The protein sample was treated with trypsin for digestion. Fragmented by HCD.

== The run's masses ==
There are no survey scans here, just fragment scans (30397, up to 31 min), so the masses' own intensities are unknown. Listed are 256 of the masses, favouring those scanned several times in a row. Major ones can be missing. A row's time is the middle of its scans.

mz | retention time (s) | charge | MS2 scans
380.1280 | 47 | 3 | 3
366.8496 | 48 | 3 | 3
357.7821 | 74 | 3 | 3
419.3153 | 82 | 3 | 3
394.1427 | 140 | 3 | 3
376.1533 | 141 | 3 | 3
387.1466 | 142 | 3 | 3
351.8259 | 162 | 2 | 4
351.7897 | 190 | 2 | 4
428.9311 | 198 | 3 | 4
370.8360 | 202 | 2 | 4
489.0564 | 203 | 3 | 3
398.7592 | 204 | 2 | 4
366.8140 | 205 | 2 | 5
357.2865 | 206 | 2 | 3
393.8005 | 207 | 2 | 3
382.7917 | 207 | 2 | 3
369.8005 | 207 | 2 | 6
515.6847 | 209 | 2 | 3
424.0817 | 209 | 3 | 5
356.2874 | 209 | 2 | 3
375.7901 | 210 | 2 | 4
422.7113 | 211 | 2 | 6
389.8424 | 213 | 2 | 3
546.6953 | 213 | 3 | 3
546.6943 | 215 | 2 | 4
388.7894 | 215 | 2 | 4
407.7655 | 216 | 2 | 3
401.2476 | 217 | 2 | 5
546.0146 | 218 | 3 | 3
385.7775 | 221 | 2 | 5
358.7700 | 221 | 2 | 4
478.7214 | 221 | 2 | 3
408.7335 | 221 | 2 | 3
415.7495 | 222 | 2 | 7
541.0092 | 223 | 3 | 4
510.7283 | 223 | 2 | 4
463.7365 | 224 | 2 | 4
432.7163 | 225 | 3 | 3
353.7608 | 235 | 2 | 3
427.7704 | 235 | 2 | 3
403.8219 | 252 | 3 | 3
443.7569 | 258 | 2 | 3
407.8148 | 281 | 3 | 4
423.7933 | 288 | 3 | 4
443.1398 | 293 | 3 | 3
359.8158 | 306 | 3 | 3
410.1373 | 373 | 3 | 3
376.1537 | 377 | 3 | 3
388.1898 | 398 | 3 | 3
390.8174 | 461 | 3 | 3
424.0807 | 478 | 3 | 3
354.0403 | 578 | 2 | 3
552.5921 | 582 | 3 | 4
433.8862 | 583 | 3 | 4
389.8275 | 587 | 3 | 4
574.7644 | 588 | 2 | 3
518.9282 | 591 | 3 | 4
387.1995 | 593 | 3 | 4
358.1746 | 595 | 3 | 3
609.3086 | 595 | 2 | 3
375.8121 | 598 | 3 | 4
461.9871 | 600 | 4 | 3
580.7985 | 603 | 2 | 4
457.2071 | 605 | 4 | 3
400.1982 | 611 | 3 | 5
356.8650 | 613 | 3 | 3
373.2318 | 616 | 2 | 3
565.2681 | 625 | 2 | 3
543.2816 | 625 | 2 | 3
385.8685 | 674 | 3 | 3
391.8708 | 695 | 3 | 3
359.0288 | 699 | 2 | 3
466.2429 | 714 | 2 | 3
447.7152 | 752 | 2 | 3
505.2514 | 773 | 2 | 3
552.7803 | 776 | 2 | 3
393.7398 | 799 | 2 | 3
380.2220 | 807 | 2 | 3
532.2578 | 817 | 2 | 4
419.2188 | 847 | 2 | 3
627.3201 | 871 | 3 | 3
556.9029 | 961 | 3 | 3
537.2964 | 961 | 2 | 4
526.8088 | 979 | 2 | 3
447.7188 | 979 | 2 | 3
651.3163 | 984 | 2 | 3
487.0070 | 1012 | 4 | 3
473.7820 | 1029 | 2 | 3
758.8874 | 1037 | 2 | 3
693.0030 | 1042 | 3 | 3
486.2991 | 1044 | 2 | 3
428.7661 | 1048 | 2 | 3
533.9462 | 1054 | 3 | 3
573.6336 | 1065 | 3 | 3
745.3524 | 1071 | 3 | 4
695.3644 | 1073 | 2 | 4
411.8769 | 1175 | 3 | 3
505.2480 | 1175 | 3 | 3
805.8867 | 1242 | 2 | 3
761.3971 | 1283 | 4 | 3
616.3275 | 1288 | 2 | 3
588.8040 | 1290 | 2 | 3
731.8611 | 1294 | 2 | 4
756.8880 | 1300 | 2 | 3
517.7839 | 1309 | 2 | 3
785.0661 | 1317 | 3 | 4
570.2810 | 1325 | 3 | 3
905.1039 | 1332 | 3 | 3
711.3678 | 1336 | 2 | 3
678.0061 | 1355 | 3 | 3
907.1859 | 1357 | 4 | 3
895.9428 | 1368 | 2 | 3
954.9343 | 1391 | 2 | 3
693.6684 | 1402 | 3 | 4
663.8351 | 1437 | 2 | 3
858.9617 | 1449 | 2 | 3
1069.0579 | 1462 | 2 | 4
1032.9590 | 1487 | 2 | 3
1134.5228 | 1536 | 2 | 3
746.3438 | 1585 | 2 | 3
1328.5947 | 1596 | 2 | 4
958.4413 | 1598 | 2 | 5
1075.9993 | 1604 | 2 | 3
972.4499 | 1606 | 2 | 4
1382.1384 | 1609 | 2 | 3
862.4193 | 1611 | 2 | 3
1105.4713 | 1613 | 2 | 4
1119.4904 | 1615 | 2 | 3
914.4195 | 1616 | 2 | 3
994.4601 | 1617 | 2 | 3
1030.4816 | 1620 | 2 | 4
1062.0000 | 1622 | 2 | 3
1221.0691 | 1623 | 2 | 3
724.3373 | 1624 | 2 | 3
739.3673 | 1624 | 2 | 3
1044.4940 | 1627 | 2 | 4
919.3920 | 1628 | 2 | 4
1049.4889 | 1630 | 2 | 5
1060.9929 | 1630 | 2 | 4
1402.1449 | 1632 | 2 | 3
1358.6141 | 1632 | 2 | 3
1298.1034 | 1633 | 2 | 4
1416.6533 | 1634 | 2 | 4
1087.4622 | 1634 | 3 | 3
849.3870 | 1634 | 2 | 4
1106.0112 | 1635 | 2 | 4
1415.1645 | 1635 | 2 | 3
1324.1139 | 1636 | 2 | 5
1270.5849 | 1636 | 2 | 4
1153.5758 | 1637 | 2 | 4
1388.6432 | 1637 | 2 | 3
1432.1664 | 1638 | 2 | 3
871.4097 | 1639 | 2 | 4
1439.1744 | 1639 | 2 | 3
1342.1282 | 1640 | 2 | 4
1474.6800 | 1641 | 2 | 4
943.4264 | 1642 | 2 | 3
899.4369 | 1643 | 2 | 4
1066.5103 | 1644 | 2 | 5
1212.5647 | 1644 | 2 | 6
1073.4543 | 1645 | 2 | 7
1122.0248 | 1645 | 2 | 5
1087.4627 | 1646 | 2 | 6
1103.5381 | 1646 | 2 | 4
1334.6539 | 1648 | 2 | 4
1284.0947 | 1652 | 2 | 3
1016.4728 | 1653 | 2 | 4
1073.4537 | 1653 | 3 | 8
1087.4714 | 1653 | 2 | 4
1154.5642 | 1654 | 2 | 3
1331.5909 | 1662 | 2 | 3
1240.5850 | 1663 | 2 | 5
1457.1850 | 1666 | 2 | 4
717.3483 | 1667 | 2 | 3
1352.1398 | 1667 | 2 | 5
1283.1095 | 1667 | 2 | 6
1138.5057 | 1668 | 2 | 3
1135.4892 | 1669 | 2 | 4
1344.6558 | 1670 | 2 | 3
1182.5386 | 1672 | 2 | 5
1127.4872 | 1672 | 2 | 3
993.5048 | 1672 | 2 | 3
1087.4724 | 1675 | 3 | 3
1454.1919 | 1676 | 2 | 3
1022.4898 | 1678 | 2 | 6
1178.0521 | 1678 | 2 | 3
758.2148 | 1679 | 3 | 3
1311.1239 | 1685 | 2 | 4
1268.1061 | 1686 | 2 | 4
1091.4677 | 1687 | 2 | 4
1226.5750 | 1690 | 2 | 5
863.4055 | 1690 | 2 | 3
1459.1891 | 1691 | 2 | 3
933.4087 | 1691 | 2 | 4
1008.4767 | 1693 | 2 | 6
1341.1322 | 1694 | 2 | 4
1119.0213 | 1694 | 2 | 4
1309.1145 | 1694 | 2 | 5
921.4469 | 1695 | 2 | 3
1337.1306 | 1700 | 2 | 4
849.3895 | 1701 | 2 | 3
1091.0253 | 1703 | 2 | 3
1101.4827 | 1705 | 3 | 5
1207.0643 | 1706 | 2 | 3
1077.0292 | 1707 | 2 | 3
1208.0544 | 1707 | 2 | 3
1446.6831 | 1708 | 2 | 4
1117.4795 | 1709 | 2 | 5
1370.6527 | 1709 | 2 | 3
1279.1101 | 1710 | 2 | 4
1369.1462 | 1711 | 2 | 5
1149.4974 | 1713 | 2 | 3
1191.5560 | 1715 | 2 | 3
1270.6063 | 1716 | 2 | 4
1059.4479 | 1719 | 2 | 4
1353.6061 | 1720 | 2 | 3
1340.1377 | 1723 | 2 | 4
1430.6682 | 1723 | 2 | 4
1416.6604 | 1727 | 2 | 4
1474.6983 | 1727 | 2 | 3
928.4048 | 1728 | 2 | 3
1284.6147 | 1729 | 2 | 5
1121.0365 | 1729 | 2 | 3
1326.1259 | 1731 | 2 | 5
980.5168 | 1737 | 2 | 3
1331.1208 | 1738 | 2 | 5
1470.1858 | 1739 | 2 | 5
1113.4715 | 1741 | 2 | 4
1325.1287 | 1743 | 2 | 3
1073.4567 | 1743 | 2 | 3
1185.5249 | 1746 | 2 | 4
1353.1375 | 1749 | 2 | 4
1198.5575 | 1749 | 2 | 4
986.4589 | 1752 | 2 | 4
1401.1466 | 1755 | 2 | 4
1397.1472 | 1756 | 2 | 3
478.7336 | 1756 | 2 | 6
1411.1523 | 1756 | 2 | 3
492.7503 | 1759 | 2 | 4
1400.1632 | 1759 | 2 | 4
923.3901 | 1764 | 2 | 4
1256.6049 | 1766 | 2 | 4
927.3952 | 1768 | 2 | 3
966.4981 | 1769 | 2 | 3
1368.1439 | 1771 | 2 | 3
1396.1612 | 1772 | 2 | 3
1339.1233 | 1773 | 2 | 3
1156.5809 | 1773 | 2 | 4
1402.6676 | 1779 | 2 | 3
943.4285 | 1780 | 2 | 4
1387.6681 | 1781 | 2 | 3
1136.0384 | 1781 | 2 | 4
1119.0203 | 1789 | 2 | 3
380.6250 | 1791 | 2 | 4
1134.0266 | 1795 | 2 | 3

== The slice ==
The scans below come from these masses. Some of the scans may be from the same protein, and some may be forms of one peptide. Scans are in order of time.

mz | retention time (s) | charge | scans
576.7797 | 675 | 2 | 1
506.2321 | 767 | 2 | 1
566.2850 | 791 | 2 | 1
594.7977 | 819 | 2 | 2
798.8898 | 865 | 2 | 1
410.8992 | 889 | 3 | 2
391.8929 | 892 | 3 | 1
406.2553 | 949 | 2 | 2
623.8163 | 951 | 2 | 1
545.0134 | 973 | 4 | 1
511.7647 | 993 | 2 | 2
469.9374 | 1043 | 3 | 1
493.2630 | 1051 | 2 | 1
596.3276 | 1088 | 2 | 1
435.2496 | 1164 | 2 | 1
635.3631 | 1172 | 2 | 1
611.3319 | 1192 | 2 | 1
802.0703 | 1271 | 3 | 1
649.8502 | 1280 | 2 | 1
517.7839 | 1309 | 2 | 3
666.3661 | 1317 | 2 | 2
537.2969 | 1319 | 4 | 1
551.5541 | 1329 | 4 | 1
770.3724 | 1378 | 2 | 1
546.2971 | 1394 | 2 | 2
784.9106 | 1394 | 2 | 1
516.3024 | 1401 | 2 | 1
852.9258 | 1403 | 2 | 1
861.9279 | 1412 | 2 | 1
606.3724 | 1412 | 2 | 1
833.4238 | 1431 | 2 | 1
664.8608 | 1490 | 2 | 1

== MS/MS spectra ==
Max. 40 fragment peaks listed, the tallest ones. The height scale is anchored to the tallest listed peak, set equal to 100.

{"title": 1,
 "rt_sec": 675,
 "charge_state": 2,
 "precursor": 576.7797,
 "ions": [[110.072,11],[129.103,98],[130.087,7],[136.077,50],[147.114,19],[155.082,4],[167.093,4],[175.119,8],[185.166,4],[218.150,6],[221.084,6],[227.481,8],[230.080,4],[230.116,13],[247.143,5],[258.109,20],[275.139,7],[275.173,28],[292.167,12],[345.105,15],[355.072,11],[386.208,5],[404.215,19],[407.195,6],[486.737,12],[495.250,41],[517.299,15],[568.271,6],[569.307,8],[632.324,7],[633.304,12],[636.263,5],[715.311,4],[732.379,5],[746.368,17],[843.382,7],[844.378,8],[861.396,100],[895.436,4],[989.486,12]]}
Best hit: YKDNDIEGAK
Match confidence: confident
Competing matches: none in contention
Ions assigned: y1-18 129.103, y1-17 130.087, immonium Y 136.077, y1 147.114, y2 218.150, EGA internal 258.109, b2-17 275.139, y3 275.173, b2 292.167, DND internal 345.105, y4-18 386.208, y4 404.215, b3 407.195, y9-17^2+ 486.737, y9^2+ 495.250, y5 517.299, precursor-17^2+ 568.271, y6 632.324, b5 636.263, y7 746.368, y8-18 843.382, y8-17 844.378, y8 861.396, y9 989.486

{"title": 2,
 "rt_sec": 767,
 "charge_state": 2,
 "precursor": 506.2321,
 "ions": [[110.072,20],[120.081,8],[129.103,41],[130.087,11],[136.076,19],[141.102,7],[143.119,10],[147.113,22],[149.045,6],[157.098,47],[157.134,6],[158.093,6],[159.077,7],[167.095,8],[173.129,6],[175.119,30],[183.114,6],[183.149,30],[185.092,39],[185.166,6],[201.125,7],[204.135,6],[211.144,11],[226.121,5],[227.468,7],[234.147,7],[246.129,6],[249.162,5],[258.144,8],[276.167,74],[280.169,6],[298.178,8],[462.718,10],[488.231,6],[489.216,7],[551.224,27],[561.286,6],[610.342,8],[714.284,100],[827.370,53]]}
Best hit: SPIYC[+57.0215]DTR
Match confidence: confident
Competing matches: none in contention
Ions assigned: immonium Y 136.076, a2 157.098, y1-17 158.093, y1 175.119, PI-28 internal 183.149, b2 185.092, PI internal 211.144, y2 276.167, b3-18 280.169, b3 298.178, y7^2+ 462.718, y4 551.224, y5 714.284, y6 827.370

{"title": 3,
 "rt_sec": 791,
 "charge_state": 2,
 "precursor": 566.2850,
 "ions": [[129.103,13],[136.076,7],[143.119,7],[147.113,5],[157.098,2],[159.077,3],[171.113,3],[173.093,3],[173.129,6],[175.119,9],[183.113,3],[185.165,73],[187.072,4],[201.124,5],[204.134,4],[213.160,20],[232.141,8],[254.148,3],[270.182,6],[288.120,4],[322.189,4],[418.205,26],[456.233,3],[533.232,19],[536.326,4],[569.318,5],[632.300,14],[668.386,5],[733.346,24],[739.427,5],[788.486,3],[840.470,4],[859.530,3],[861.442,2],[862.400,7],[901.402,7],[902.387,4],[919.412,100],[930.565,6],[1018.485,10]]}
Best hit: LVGETVDGEGR
Match confidence: confident
Competing matches: none in contention
Ions assigned: VG-28 internal 129.103, VG internal 157.098, GE-28 internal 159.077, TV-28 internal 173.129, y1 175.119, TV-18 internal 183.113, a2 185.165, GE internal 187.072, TV internal 201.124, b2 213.160, y2 232.141, b3 270.182, GET internal 288.120, y4 418.205, y5 533.232, y6 632.300, y7 733.346, y9-18 901.402, y9-17 902.387, y9 919.412, y10 1018.485

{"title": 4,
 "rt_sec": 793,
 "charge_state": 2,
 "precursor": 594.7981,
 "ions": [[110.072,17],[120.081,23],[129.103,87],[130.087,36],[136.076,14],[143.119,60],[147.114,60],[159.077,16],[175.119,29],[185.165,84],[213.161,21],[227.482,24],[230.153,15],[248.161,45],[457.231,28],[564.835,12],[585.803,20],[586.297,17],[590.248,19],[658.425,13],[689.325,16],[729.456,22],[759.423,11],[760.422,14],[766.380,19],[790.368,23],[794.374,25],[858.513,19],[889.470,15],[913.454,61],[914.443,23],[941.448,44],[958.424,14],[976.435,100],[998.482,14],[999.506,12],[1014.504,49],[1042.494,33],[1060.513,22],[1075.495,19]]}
Best hit: LVGETVD[+57.0215]GEGR
Match confidence: tentative
Competing matches: LVGETVDGE[+57.0215]GR (doubtful)
Ions assigned for the first candidate: y1 175.119, a2 185.165, b2 213.161, y5 590.248, y6 689.325, y7 790.368, y9-18 958.424, y9 976.435, y10 1075.495

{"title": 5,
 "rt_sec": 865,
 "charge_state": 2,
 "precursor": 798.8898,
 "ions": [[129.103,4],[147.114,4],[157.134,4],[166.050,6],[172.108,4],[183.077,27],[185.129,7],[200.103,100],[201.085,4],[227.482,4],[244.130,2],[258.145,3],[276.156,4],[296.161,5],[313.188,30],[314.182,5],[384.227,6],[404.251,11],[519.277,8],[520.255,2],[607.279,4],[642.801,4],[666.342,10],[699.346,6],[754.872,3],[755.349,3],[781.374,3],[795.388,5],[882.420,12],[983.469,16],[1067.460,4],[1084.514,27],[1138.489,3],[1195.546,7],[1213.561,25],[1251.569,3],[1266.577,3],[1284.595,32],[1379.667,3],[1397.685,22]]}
Best hit: AQLAETTSEFDKEK
Match confidence: confident
Competing matches: none in contention
Ions assigned: y1-18 129.103, y1 147.114, LA-28 internal 157.134, a2 172.108, b2-17 183.077, LA internal 185.129, b2 200.103, DK internal 244.130, y2-18 258.145, y2 276.156, b3-17 296.161, b3 313.188, b4 384.227, y3 404.251, y4 519.277, y10^2+ 607.279, y11^2+ 642.801, y5 666.342, y12^2+ 699.346, y6 795.388, y7 882.420, y8 983.469, y9 1084.514, y10-18 1195.546, y10 1213.561, y11-18 1266.577, y11 1284.595, y12-18 1379.667, y12 1397.685

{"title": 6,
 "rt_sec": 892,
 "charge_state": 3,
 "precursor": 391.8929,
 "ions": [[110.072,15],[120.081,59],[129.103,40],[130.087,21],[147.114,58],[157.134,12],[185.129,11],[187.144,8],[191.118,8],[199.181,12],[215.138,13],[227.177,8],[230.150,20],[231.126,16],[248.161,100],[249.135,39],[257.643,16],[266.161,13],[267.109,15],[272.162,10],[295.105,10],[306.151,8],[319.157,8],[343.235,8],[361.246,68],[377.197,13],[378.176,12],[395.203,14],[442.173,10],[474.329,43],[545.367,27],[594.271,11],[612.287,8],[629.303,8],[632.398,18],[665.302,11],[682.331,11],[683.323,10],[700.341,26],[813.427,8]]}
Best hit: KHEFSALLTK
Match confidence: confident
Competing matches: none in contention
Ions assigned: immonium H 110.072, immonium F 120.081, y1-18 129.103, y1-17 130.087, y1 147.114, AL-28 internal 157.134, AL internal 185.129, LT-28 internal 187.144, LL-28 internal 199.181, LT internal 215.138, LL internal 227.177, y2-18 230.150, y2 248.161, b2-17 249.135, b2 266.161, HE internal 267.109, SAL internal 272.162, b5-18^2+ 306.151, y3-18 343.235, y3 361.246, b3-18 377.197, b3-17 378.176, b3 395.203, y4 474.329, y5 545.367, b5 629.303, y6 632.398, b6-18 682.331, b6-17 683.323, b6 700.341, b7 813.427

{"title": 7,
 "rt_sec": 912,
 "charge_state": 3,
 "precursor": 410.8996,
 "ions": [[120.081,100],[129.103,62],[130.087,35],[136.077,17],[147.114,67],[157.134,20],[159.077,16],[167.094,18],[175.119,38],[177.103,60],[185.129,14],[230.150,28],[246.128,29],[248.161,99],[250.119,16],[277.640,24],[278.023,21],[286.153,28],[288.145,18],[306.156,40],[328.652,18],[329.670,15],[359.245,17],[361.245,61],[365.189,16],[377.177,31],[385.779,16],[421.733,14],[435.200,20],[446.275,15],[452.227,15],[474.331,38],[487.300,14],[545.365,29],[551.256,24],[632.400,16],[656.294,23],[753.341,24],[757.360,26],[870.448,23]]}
Best hit: KH[+57.0215]EFSALLTK
Match confidence: tentative
Competing matches: [+57.0215]-KHEFSALLTK (doubtful); KHE[+57.0215]FSALLTK (doubtful)
Ions assigned for the first candidate: immonium F 120.081, y1-18 129.103, y1-17 130.087, y1 147.114, AL-28 internal 157.134, SA internal 159.077, AL internal 185.129, y2-18 230.150, y2 248.161, b2-17 306.156, y3 361.245, b3-17 435.200, b3 452.227, y4 474.331, y5 545.365, y6 632.400, b6 757.360, b7 870.448

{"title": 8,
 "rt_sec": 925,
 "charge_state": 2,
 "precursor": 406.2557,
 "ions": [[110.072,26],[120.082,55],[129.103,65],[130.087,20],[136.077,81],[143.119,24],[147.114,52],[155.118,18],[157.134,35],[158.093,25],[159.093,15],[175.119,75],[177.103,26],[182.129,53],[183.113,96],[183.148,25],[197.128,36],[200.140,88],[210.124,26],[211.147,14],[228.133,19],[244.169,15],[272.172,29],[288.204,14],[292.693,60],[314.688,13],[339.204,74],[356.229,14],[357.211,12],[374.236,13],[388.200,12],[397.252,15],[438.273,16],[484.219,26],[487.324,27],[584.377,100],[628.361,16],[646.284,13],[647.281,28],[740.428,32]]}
Best hit: QVPLQVK
Match confidence: tentative
Competing matches: none in contention
Ions assigned: y1-18 129.103, y1-17 130.087, y1 147.114, a2 200.140, b2-18 210.124, b2 228.133, y4^2+ 244.169, y5^2+ 292.693, PLQ internal 339.204, y3-18 356.229, y3-17 357.211, y3 374.236, precursor-18^2+ 397.252, b4 438.273, y4 487.324, y5 584.377

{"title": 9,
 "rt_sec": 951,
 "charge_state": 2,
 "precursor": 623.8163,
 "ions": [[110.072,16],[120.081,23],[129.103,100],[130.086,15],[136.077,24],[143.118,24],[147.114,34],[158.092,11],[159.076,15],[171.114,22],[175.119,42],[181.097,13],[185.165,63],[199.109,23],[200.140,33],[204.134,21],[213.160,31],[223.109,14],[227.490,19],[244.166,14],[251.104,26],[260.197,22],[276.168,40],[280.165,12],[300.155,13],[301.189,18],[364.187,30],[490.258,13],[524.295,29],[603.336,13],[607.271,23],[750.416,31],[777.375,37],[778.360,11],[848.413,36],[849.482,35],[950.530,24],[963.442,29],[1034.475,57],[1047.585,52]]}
Best hit: VLADAGISEDTR
Match confidence: confident
Competing matches: none in contention
Ions assigned: y1-17 158.092, y1 175.119, a2 185.165, b2 213.160, y2 276.168, LAD internal 300.155, y5 607.271, y7 777.375, y8 848.413, y9 963.442, y10 1034.475

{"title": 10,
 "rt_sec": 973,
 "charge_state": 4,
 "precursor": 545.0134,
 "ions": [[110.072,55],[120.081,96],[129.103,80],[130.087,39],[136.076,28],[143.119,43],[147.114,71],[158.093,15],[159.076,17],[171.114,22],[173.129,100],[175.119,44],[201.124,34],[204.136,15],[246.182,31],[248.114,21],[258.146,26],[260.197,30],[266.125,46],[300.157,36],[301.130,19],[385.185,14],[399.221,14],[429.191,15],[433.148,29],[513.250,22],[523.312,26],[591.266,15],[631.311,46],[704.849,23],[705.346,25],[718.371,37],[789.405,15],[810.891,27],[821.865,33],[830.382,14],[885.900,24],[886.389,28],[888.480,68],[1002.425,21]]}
Best hit: GAHYKPDFPNRDDEQFLK
Match confidence: confident
Competing matches: none in contention
Ions assigned: immonium H 110.072, immonium F 120.081, y1-18 129.103, y1-17 130.087, immonium Y 136.076, y1 147.114, y3^2+ 204.136, b3-18 248.114, y2 260.197, b3 266.125, HY internal 301.130, b7^2+ 385.185, b4 429.191, y10^2+ 631.311, y11^2+ 704.849, y11^2+ isotope 705.346, y13^2+ 810.891, b14^2+ 821.865, b15^2+ 885.900

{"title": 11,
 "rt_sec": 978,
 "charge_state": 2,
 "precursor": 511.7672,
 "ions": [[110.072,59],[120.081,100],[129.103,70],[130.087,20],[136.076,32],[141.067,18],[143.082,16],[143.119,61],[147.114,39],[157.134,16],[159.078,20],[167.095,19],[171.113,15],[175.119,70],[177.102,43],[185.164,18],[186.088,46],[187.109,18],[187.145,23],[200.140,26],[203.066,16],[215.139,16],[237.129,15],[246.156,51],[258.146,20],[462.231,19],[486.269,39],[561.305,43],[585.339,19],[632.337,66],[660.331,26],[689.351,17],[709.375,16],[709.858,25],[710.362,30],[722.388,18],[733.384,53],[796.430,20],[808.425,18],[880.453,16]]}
Best hit: AAFTAVTDAR
Match confidence: confident
Competing matches: none in contention
Ions assigned: immonium F 120.081, b2 143.082, y1 175.119, y2 246.156, b5 462.231, b6 561.305, y6 632.337, y7 733.384, y8 880.453

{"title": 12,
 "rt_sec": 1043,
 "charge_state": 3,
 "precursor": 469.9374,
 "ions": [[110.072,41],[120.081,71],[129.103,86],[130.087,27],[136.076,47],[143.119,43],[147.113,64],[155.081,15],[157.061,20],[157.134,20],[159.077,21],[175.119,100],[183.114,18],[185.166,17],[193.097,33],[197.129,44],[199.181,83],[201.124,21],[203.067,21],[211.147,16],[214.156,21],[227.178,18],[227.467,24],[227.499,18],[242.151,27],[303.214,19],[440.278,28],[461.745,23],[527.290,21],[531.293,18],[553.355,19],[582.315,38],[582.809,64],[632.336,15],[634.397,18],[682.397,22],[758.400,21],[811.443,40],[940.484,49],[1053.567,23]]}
Best hit: LLQLEEELHKR
Match confidence: confident
Competing matches: none in contention
Ions assigned: immonium H 110.072, y1 175.119, a2 199.181, LQ-28 internal 214.156, b2 227.178, LQ internal 242.151, y2 303.214, y3 440.278, y7-18^2+ 461.745, y8^2+ 527.290, y4 553.355, y9-18^2+ 582.315, y9-17^2+ 582.809, y5 682.397, y6 811.443, y7 940.484, y8 1053.567

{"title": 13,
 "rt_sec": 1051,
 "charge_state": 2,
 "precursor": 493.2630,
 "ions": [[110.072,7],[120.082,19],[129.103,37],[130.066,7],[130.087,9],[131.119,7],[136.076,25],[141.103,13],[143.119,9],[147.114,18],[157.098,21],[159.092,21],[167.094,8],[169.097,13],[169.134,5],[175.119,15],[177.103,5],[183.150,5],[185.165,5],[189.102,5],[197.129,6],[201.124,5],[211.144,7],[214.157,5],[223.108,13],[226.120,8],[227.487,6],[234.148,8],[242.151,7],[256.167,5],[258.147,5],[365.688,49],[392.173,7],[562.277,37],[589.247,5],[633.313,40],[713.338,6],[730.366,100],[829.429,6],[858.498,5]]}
Best hit: GVVPAGLGC[+57.0215]R
Match confidence: confident
Competing matches: none in contention
Ions assigned: a2 129.103, PA-28 internal 141.103, b2 157.098, PA internal 169.097, VP-28 internal 169.134, y1 175.119, VP internal 197.129, PAG internal 226.120, AGL internal 242.151, b3 256.167, y7^2+ 365.688, y3 392.173, y5 562.277, y6 633.313, y7-17 713.338, y7 730.366, y8 829.429

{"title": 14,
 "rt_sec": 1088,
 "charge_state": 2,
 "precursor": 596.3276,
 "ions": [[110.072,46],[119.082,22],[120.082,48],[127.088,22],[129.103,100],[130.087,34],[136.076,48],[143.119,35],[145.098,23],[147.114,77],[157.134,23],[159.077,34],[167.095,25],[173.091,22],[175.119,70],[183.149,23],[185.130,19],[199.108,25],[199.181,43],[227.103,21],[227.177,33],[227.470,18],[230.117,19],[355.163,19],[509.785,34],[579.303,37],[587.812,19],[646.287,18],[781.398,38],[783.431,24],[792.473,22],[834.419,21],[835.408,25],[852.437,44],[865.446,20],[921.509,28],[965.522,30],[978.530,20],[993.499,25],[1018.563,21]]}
Best hit: ATPEQYQILK picked at isotope +1
Match confidence: leaning
Competing matches: none in contention
From: Farnesyl pyrophosphate synthase (FDPS, P14324), if the peptide is right
Ions assigned: y1-18 129.103, y1-17 130.087, immonium Y 136.076, a2 145.098, y1 147.114, b2 173.091, PEQ internal 355.163, y8^2+ 509.785, PEQYQ internal 646.287, y6 792.473, y7 921.509, y8 1018.563

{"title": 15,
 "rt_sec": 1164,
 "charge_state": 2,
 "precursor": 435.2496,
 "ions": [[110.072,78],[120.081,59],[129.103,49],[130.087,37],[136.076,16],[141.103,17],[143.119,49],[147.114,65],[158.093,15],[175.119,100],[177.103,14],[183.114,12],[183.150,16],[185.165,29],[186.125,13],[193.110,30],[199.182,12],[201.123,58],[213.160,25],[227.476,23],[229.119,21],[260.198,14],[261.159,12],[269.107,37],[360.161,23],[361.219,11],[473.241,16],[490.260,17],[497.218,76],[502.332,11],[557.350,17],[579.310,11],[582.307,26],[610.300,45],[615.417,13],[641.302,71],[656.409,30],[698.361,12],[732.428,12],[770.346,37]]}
Best hit: HMLDLIK
Match confidence: confident
Competing matches: none in contention
Ions assigned: immonium H 110.072, y1-18 129.103, y1-17 130.087, y1 147.114, y2 260.198, b2 269.107, MLD internal 360.161, MLDL internal 473.241, b4 497.218, a5 582.307, b5 610.300, y6 732.428

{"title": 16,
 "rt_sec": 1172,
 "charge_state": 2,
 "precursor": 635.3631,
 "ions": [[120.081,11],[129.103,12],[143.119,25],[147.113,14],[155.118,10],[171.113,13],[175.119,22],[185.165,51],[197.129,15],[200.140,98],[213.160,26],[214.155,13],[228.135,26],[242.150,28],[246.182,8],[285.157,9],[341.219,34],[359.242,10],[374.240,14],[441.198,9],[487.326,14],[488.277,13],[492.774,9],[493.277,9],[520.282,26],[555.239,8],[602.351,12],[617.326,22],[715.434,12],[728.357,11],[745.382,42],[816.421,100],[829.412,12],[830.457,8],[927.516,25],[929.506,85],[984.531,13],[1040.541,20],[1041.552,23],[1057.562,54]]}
Best hit: VLQLAQEEAIR
Match confidence: confident
Competing matches: none in contention
Ions assigned: y1 175.119, a2 185.165, b2 213.160, LQ-28 internal 214.155, LQ internal 242.150, b3 341.219, y3 359.242, y4 488.277, y9-18^2+ 520.282, y5 617.326, y6-17 728.357, y6 745.382, y7 816.421, y8 929.506, y9-17 1040.541, y9-17 isotope 1041.552, y9 1057.562

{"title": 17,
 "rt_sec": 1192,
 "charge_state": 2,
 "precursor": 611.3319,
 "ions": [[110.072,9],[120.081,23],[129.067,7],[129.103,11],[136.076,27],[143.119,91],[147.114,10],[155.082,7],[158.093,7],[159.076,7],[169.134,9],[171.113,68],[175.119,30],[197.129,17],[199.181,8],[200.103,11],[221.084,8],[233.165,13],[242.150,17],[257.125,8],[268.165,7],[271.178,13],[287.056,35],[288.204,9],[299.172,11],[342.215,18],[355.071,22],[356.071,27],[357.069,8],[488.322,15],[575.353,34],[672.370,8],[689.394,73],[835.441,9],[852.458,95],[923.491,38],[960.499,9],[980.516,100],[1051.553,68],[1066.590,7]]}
Best hit: GLAGAYNSSILR
Match confidence: confident
Competing matches: none in contention
Ions assigned: AG internal 129.067, immonium Y 136.076, a2 143.119, y1-17 158.093, b2 171.113, y1 175.119, AGA internal 200.103, b3 242.150, y2-17 271.178, y2 288.204, b4 299.172, y4 488.322, y5 575.353, y6-17 672.370, y6 689.394, y7-17 835.441, y7 852.458, y8 923.491, y9 980.516, y10 1051.553

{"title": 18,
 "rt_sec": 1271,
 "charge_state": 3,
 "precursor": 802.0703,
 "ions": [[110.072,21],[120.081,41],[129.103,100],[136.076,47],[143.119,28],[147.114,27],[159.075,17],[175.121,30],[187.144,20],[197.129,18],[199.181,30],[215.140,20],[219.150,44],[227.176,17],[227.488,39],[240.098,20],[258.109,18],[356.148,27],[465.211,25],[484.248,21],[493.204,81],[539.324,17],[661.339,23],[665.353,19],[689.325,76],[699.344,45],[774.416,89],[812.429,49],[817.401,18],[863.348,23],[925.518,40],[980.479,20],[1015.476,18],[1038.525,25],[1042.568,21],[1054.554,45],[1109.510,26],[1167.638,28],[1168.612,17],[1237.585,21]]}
Best hit: FVKPEESYEQLELLTGH[+57.0215]AEK
Match confidence: tentative
Competing matches: FVKPEESYEQLELLTGHAE[+57.0215]K (doubtful)
Ions assigned for the first candidate: immonium H 110.072, immonium F 120.081, y1-18 129.103, immonium Y 136.076, y1 147.114, a2 219.150, PEE internal 356.148, y6 699.344, y7 812.429, b7 817.401, y8 925.518, b8 980.479, y17^2+ 1015.476, y9 1054.554, b9 1109.510, y10 1167.638, b10 1237.585

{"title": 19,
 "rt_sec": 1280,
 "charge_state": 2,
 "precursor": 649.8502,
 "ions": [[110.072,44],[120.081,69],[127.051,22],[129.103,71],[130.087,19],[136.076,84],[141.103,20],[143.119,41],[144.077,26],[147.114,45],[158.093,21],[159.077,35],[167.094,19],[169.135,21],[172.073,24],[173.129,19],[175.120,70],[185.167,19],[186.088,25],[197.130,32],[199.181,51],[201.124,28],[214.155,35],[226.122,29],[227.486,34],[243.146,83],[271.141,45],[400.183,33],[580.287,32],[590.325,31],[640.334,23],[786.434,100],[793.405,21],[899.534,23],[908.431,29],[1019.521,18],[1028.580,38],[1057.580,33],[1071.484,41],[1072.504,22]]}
Best hit: [+57.0215]-NVEIPVSQLDK
Match confidence: fairly confident
Competing matches: none in contention
Ions assigned: y1-18 129.103, y1-17 130.087, a1 144.077, y1 147.114, b1 172.073, a2 243.146, b2 271.141, b3 400.183, y5 590.325, PVSQLD internal 640.334, y7 786.434, y8 899.534, y9 1028.580

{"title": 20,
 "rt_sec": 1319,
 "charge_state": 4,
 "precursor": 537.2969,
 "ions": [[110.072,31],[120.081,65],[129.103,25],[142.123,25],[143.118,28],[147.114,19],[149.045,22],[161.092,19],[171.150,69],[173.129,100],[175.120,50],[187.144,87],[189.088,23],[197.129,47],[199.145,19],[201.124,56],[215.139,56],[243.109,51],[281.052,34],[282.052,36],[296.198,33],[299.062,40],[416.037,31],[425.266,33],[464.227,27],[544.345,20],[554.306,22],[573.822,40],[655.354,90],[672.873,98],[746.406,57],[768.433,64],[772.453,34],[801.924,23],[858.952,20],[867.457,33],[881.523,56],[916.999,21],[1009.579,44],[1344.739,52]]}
Best hit: ITVVNQFPTHQIITELHR
Match confidence: confident
Competing matches: none in contention
Ions assigned: immonium H 110.072, immonium F 120.081, VV-28 internal 171.150, TV-28 internal 173.129, y1 175.120, a2 187.144, b2-18 197.129, VV internal 199.145, TV internal 201.124, b2 215.139, NQ internal 243.109, b3-18 296.198, y3 425.266, PTHQ internal 464.227, y4 554.306, y9^2+ 573.822, y5 655.354, y11^2+ 672.873, b13^2+ 746.406, y6 768.433, y13-17^2+ 801.924, y14-17^2+ 858.952, y14^2+ 867.457, y7 881.523, y15^2+ 916.999, y8 1009.579, y11 1344.739

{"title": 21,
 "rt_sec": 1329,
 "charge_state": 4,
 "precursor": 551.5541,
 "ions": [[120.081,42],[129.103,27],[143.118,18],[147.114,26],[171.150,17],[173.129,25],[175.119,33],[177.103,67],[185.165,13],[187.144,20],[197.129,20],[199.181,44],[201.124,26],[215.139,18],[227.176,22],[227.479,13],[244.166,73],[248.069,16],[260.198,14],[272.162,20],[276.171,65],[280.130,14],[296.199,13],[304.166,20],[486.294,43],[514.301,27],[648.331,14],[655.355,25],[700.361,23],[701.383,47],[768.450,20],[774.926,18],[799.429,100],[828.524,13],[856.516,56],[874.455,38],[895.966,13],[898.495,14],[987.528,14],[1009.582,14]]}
Best hit: ITVVNQFPTH[+57.0215]QIITELHR
Match confidence: tentative
Competing matches: none in contention
Ions assigned: immonium F 120.081, y1 175.119, a2 187.144, b2-18 197.129, b2 215.139, b3-18 296.199, y5 655.355, y11^2+ 701.383, y6 768.450, b13^2+ 774.926, y14^2+ 895.966, y8 1009.582

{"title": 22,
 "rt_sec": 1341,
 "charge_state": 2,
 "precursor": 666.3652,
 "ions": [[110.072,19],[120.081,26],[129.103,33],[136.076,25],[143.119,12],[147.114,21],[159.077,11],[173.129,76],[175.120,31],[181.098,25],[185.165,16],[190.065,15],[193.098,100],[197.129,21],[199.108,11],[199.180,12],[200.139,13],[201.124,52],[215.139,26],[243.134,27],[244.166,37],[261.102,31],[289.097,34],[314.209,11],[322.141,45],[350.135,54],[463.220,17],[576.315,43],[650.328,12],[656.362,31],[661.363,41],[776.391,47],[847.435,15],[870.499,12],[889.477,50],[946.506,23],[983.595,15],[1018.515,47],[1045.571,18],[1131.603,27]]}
Best hit: SIIELDGNTLTR
Match confidence: fairly confident
Competing matches: none in contention
Ions assigned: a2 173.129, y1 175.120, b2 201.124, b3 314.209, y6 661.363, y7 776.391, y8 889.477, y9 1018.515, y10 1131.603

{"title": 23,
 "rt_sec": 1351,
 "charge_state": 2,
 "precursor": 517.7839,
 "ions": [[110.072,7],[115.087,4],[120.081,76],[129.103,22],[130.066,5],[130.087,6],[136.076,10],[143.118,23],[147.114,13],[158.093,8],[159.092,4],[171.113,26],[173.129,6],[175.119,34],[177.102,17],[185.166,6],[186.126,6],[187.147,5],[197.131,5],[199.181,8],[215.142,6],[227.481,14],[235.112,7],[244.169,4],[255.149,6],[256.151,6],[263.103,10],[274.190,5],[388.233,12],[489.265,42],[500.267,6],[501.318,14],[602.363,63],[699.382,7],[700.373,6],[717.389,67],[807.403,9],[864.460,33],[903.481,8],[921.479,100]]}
Best hit: LGFDTLNVR
Match confidence: confident
Competing matches: none in contention
Ions assigned: immonium F 120.081, a2 143.118, y1-17 158.093, b2 171.113, y1 175.119, FD internal 263.103, y2 274.190, y3 388.233, y4 501.318, y5 602.363, y6-18 699.382, y6-17 700.373, y6 717.389, y7 864.460, y8-18 903.481, y8 921.479

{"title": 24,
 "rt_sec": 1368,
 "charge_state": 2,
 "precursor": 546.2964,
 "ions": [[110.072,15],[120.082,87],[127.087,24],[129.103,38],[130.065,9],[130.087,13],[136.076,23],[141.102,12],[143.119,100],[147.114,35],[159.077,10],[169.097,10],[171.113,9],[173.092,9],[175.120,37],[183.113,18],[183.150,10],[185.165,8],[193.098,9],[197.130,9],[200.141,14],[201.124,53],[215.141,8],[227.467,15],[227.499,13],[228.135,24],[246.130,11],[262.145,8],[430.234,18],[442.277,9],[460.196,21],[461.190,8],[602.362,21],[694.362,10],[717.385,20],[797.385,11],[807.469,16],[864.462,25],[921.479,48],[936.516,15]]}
Against scan 23, this peptide measures about 57.02 Da heavier. The peaks in common include scan 23's y1, y5, y6, y7 and y8. Shifted by that mass: scan 23's b2 to 228.135.
Best hit: [+57.0215]-LGFDTLNVR
Match confidence: fairly confident
Competing matches: none in contention
Ions assigned: immonium F 120.082, a1 143.119, b1 171.113, y1 175.120, TL-18 internal 197.130, a2 200.141, TL internal 215.141, b2 228.135, y5 602.362, y6 717.385, y7 864.462, y8 921.479

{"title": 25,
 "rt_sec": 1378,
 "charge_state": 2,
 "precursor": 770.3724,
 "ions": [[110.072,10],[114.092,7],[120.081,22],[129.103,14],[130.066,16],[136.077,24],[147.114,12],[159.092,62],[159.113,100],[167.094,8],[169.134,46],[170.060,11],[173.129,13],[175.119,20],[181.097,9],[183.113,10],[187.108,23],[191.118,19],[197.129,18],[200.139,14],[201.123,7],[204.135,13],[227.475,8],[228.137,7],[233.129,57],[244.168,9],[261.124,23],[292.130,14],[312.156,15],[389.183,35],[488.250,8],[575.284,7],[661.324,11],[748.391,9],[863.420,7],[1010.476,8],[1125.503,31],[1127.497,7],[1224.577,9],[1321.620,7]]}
Best hit: AFPVDFDESQSIGK
Match confidence: confident
Competing matches: none in contention
Ions assigned: immonium F 120.081, y1-18 129.103, y1 147.114, y2-17 187.108, a2 191.118, y2 204.135, PVD internal 312.156, y12^2+ 661.324, y7 748.391, y8 863.420, y9 1010.476, y10 1125.503, y11 1224.577, y12 1321.620

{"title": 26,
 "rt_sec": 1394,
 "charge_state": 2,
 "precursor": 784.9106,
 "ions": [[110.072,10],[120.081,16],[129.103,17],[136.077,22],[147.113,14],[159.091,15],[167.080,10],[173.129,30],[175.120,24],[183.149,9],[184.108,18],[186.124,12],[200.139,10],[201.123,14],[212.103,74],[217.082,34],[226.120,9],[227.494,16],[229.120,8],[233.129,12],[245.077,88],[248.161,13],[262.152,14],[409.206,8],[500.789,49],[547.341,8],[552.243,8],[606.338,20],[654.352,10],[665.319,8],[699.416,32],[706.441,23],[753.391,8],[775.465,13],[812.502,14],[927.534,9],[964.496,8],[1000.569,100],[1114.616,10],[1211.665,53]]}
Best hit: DEIPNPQDLTVVTK
Match confidence: confident
Competing matches: none in contention
Ions assigned: y1-18 129.103, y1 147.113, TV-28 internal 173.129, PN-28 internal 184.108, TV internal 201.123, PN internal 212.103, a2 217.082, PQ internal 226.120, DL internal 229.120, b2 245.077, y2 248.161, y9^2+ 500.789, y5 547.341, PNPQD internal 552.243, y11^2+ 606.338, PQDLTV internal 654.352, y7 775.465, y9 1000.569, y10 1114.616, y11 1211.665

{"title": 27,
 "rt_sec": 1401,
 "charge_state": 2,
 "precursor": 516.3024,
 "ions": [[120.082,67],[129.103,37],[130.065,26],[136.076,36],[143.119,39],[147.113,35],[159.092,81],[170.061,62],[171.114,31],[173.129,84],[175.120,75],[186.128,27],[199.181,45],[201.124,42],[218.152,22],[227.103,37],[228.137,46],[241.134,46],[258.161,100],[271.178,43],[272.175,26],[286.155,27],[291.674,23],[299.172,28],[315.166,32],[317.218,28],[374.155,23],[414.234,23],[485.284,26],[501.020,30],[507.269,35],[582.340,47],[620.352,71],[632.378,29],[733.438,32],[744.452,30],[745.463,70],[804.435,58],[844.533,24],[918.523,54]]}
Best hit: LGGAILANFR
Match confidence: confident
Competing matches: none in contention
Ions assigned: immonium F 120.082, a2 143.119, b2 171.114, y1 175.120, b3 228.137, a4 271.178, b4 299.172, y4 507.269, y5 620.352, y6 733.438, y9 918.523

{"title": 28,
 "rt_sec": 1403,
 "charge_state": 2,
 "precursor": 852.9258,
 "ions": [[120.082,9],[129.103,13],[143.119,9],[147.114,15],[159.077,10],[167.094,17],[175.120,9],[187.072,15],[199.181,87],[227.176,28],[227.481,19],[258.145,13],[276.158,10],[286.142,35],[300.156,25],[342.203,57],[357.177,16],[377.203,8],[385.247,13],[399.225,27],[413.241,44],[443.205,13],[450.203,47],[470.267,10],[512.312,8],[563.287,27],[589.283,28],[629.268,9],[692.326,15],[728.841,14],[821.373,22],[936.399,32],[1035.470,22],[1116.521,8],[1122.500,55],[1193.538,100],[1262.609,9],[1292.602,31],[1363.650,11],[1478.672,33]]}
Best hit: LIDAVASVDED[+57.0215]IMEK
Match confidence: tentative
Competing matches: LIDAVASVDEDIM[+57.0215]EK (doubtful)
Ions assigned for the first candidate: y1-18 129.103, y1 147.114, AS internal 159.077, DA internal 187.072, a2 199.181, b2 227.176, y2-18 258.145, y2 276.158, D[+57.0215]I internal 286.142, IDA internal 300.156, b3 342.203, DAVA internal 357.177, a4 385.247, IDAV internal 399.225, b4 413.241, b5 512.312, y5 692.326, y6 821.373, y7 936.399, y8 1035.470, y9 1122.500, y10 1193.538, y11 1292.602, y12 1363.650, y13 1478.672

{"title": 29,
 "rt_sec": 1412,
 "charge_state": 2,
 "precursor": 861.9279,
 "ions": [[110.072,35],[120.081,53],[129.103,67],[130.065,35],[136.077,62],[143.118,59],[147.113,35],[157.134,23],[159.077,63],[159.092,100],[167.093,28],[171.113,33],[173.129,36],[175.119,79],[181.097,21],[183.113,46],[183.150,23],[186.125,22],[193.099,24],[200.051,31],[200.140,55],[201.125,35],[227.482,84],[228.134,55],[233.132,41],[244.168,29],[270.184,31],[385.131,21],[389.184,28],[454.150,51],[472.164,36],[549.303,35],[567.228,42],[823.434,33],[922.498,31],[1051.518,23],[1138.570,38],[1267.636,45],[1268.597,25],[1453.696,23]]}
Best hit: LGVE[+57.0215]ESEVTLEASFR
Match confidence: leaning
Competing matches: [+57.0215]-LGVEESEVTLEASFR (doubtful)
Ions assigned for the first candidate: immonium F 120.081, a2 143.118, b2 171.113, y1 175.119, b3 270.184, y7 823.434, y8 922.498, y10 1138.570, y11 1267.636, y12 1453.696

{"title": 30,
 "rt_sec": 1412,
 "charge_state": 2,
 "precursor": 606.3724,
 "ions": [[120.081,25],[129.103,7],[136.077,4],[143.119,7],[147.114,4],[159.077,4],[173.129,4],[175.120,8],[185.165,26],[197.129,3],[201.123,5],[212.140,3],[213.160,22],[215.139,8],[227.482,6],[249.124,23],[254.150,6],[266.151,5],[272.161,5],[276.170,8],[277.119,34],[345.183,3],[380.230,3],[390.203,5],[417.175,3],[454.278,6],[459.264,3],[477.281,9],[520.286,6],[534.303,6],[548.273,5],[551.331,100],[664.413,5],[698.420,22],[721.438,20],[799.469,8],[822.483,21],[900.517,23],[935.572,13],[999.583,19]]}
Best hit: VLVTTPALLER
Match confidence: confident
Competing matches: none in contention
Ions assigned: y1 175.120, a2 185.165, b2 213.160, y6 698.420, y7 799.469, y8 900.517, y9 999.583

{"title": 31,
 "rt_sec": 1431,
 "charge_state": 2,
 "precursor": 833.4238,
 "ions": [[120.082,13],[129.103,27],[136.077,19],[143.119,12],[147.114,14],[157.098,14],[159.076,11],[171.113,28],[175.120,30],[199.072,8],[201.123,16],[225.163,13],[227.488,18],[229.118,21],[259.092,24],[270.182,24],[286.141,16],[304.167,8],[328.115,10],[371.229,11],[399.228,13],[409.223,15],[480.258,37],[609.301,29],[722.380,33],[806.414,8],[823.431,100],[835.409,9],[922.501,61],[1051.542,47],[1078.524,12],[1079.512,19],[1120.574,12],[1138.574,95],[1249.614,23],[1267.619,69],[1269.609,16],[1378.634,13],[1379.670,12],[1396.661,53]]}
Best hit: LGVEESEVTLEASFR
Match confidence: confident
Competing matches: none in contention
Ions assigned: immonium F 120.082, GV-28 internal 129.103, a2 143.119, GV internal 157.098, AS internal 159.076, b2 171.113, y1 175.120, VT internal 201.123, VE internal 229.118, EE internal 259.092, b3 270.182, GVE internal 286.141, a4 371.229, b4 399.228, y3 409.223, y4 480.258, y5 609.301, y6 722.380, y7-17 806.414, y7 823.431, y8 922.501, y9 1051.542, y10-18 1120.574, y10 1138.574, y11-18 1249.614, y11 1267.619, y12 1396.661

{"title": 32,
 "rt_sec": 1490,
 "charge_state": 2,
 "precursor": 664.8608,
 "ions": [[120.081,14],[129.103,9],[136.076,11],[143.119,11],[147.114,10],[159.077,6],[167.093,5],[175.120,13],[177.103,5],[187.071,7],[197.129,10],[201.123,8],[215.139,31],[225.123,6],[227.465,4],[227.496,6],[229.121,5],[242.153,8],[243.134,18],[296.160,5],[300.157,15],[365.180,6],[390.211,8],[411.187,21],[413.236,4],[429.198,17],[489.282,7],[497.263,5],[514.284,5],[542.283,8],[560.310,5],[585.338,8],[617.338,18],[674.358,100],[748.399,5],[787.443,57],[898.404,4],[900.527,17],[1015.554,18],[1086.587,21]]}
Best hit: ELADLLGGAVGASR
Match confidence: confident
Competing matches: none in contention
Ions assigned: AS internal 159.077, y1 175.120, AD internal 187.071, DL-28 internal 201.123, a2 215.139, b2-18 225.123, DL internal 229.121, b2 243.134, b3-18 296.160, LAD internal 300.157, y4 390.211, b4-18 411.187, b4 429.198, y5 489.282, a5 514.284, b5 542.283, y6 560.310, y7 617.338, y8 674.358, y9 787.443, y10 900.527, y11 1015.554, y12 1086.587

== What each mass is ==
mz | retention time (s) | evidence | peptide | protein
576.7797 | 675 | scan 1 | YKDNDIEGAK | -
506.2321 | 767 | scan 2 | SPIYC[+57.0215]DTR | -
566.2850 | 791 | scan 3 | LVGETVDGEGR | -
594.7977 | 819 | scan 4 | LVGETVD[+57.0215]GEGR (only a guess) | -
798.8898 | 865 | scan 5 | AQLAETTSEFDKEK | -
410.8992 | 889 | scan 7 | KH[+57.0215]EFSALLTK (only a guess) | -
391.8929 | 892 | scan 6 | KHEFSALLTK | -
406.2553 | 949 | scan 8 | QVPLQVK (only a guess) | -
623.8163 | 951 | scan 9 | VLADAGISEDTR | -
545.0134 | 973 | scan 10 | GAHYKPDFPNRDDEQFLK | -
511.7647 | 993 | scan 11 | AAFTAVTDAR | -
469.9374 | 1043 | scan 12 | LLQLEEELHKR | -
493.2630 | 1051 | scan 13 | GVVPAGLGC[+57.0215]R | -
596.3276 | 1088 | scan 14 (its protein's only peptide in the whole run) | ATPEQYQILK picked at isotope +1 (uncertain) | FDPS, if the peptide is right (rests on one peptide)
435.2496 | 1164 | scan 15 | HMLDLIK | -
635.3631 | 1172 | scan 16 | VLQLAQEEAIR | -
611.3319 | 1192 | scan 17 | GLAGAYNSSILR | -
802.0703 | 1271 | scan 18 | FVKPEESYEQLELLTGH[+57.0215]AEK (only a guess) | -
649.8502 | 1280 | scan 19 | [+57.0215]-NVEIPVSQLDK | -
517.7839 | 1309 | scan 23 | LGFDTLNVR | -
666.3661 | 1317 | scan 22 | SIIELDGNTLTR | -
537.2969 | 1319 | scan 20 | ITVVNQFPTHQIITELHR | -
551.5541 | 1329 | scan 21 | ITVVNQFPTH[+57.0215]QIITELHR (only a guess) | -
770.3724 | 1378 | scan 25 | AFPVDFDESQSIGK | -
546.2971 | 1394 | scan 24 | [+57.0215]-LGFDTLNVR | -
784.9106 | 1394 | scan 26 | DEIPNPQDLTVVTK | -
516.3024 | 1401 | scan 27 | LGGAILANFR | -
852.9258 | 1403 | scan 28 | LIDAVASVDED[+57.0215]IMEK (uncertain) | -
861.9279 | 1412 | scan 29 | LGVE[+57.0215]ESEVTLEASFR (uncertain) | -
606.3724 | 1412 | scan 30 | VLVTTPALLER | -
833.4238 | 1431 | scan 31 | LGVEESEVTLEASFR | -
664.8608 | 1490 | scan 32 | ELADLLGGAVGASR | -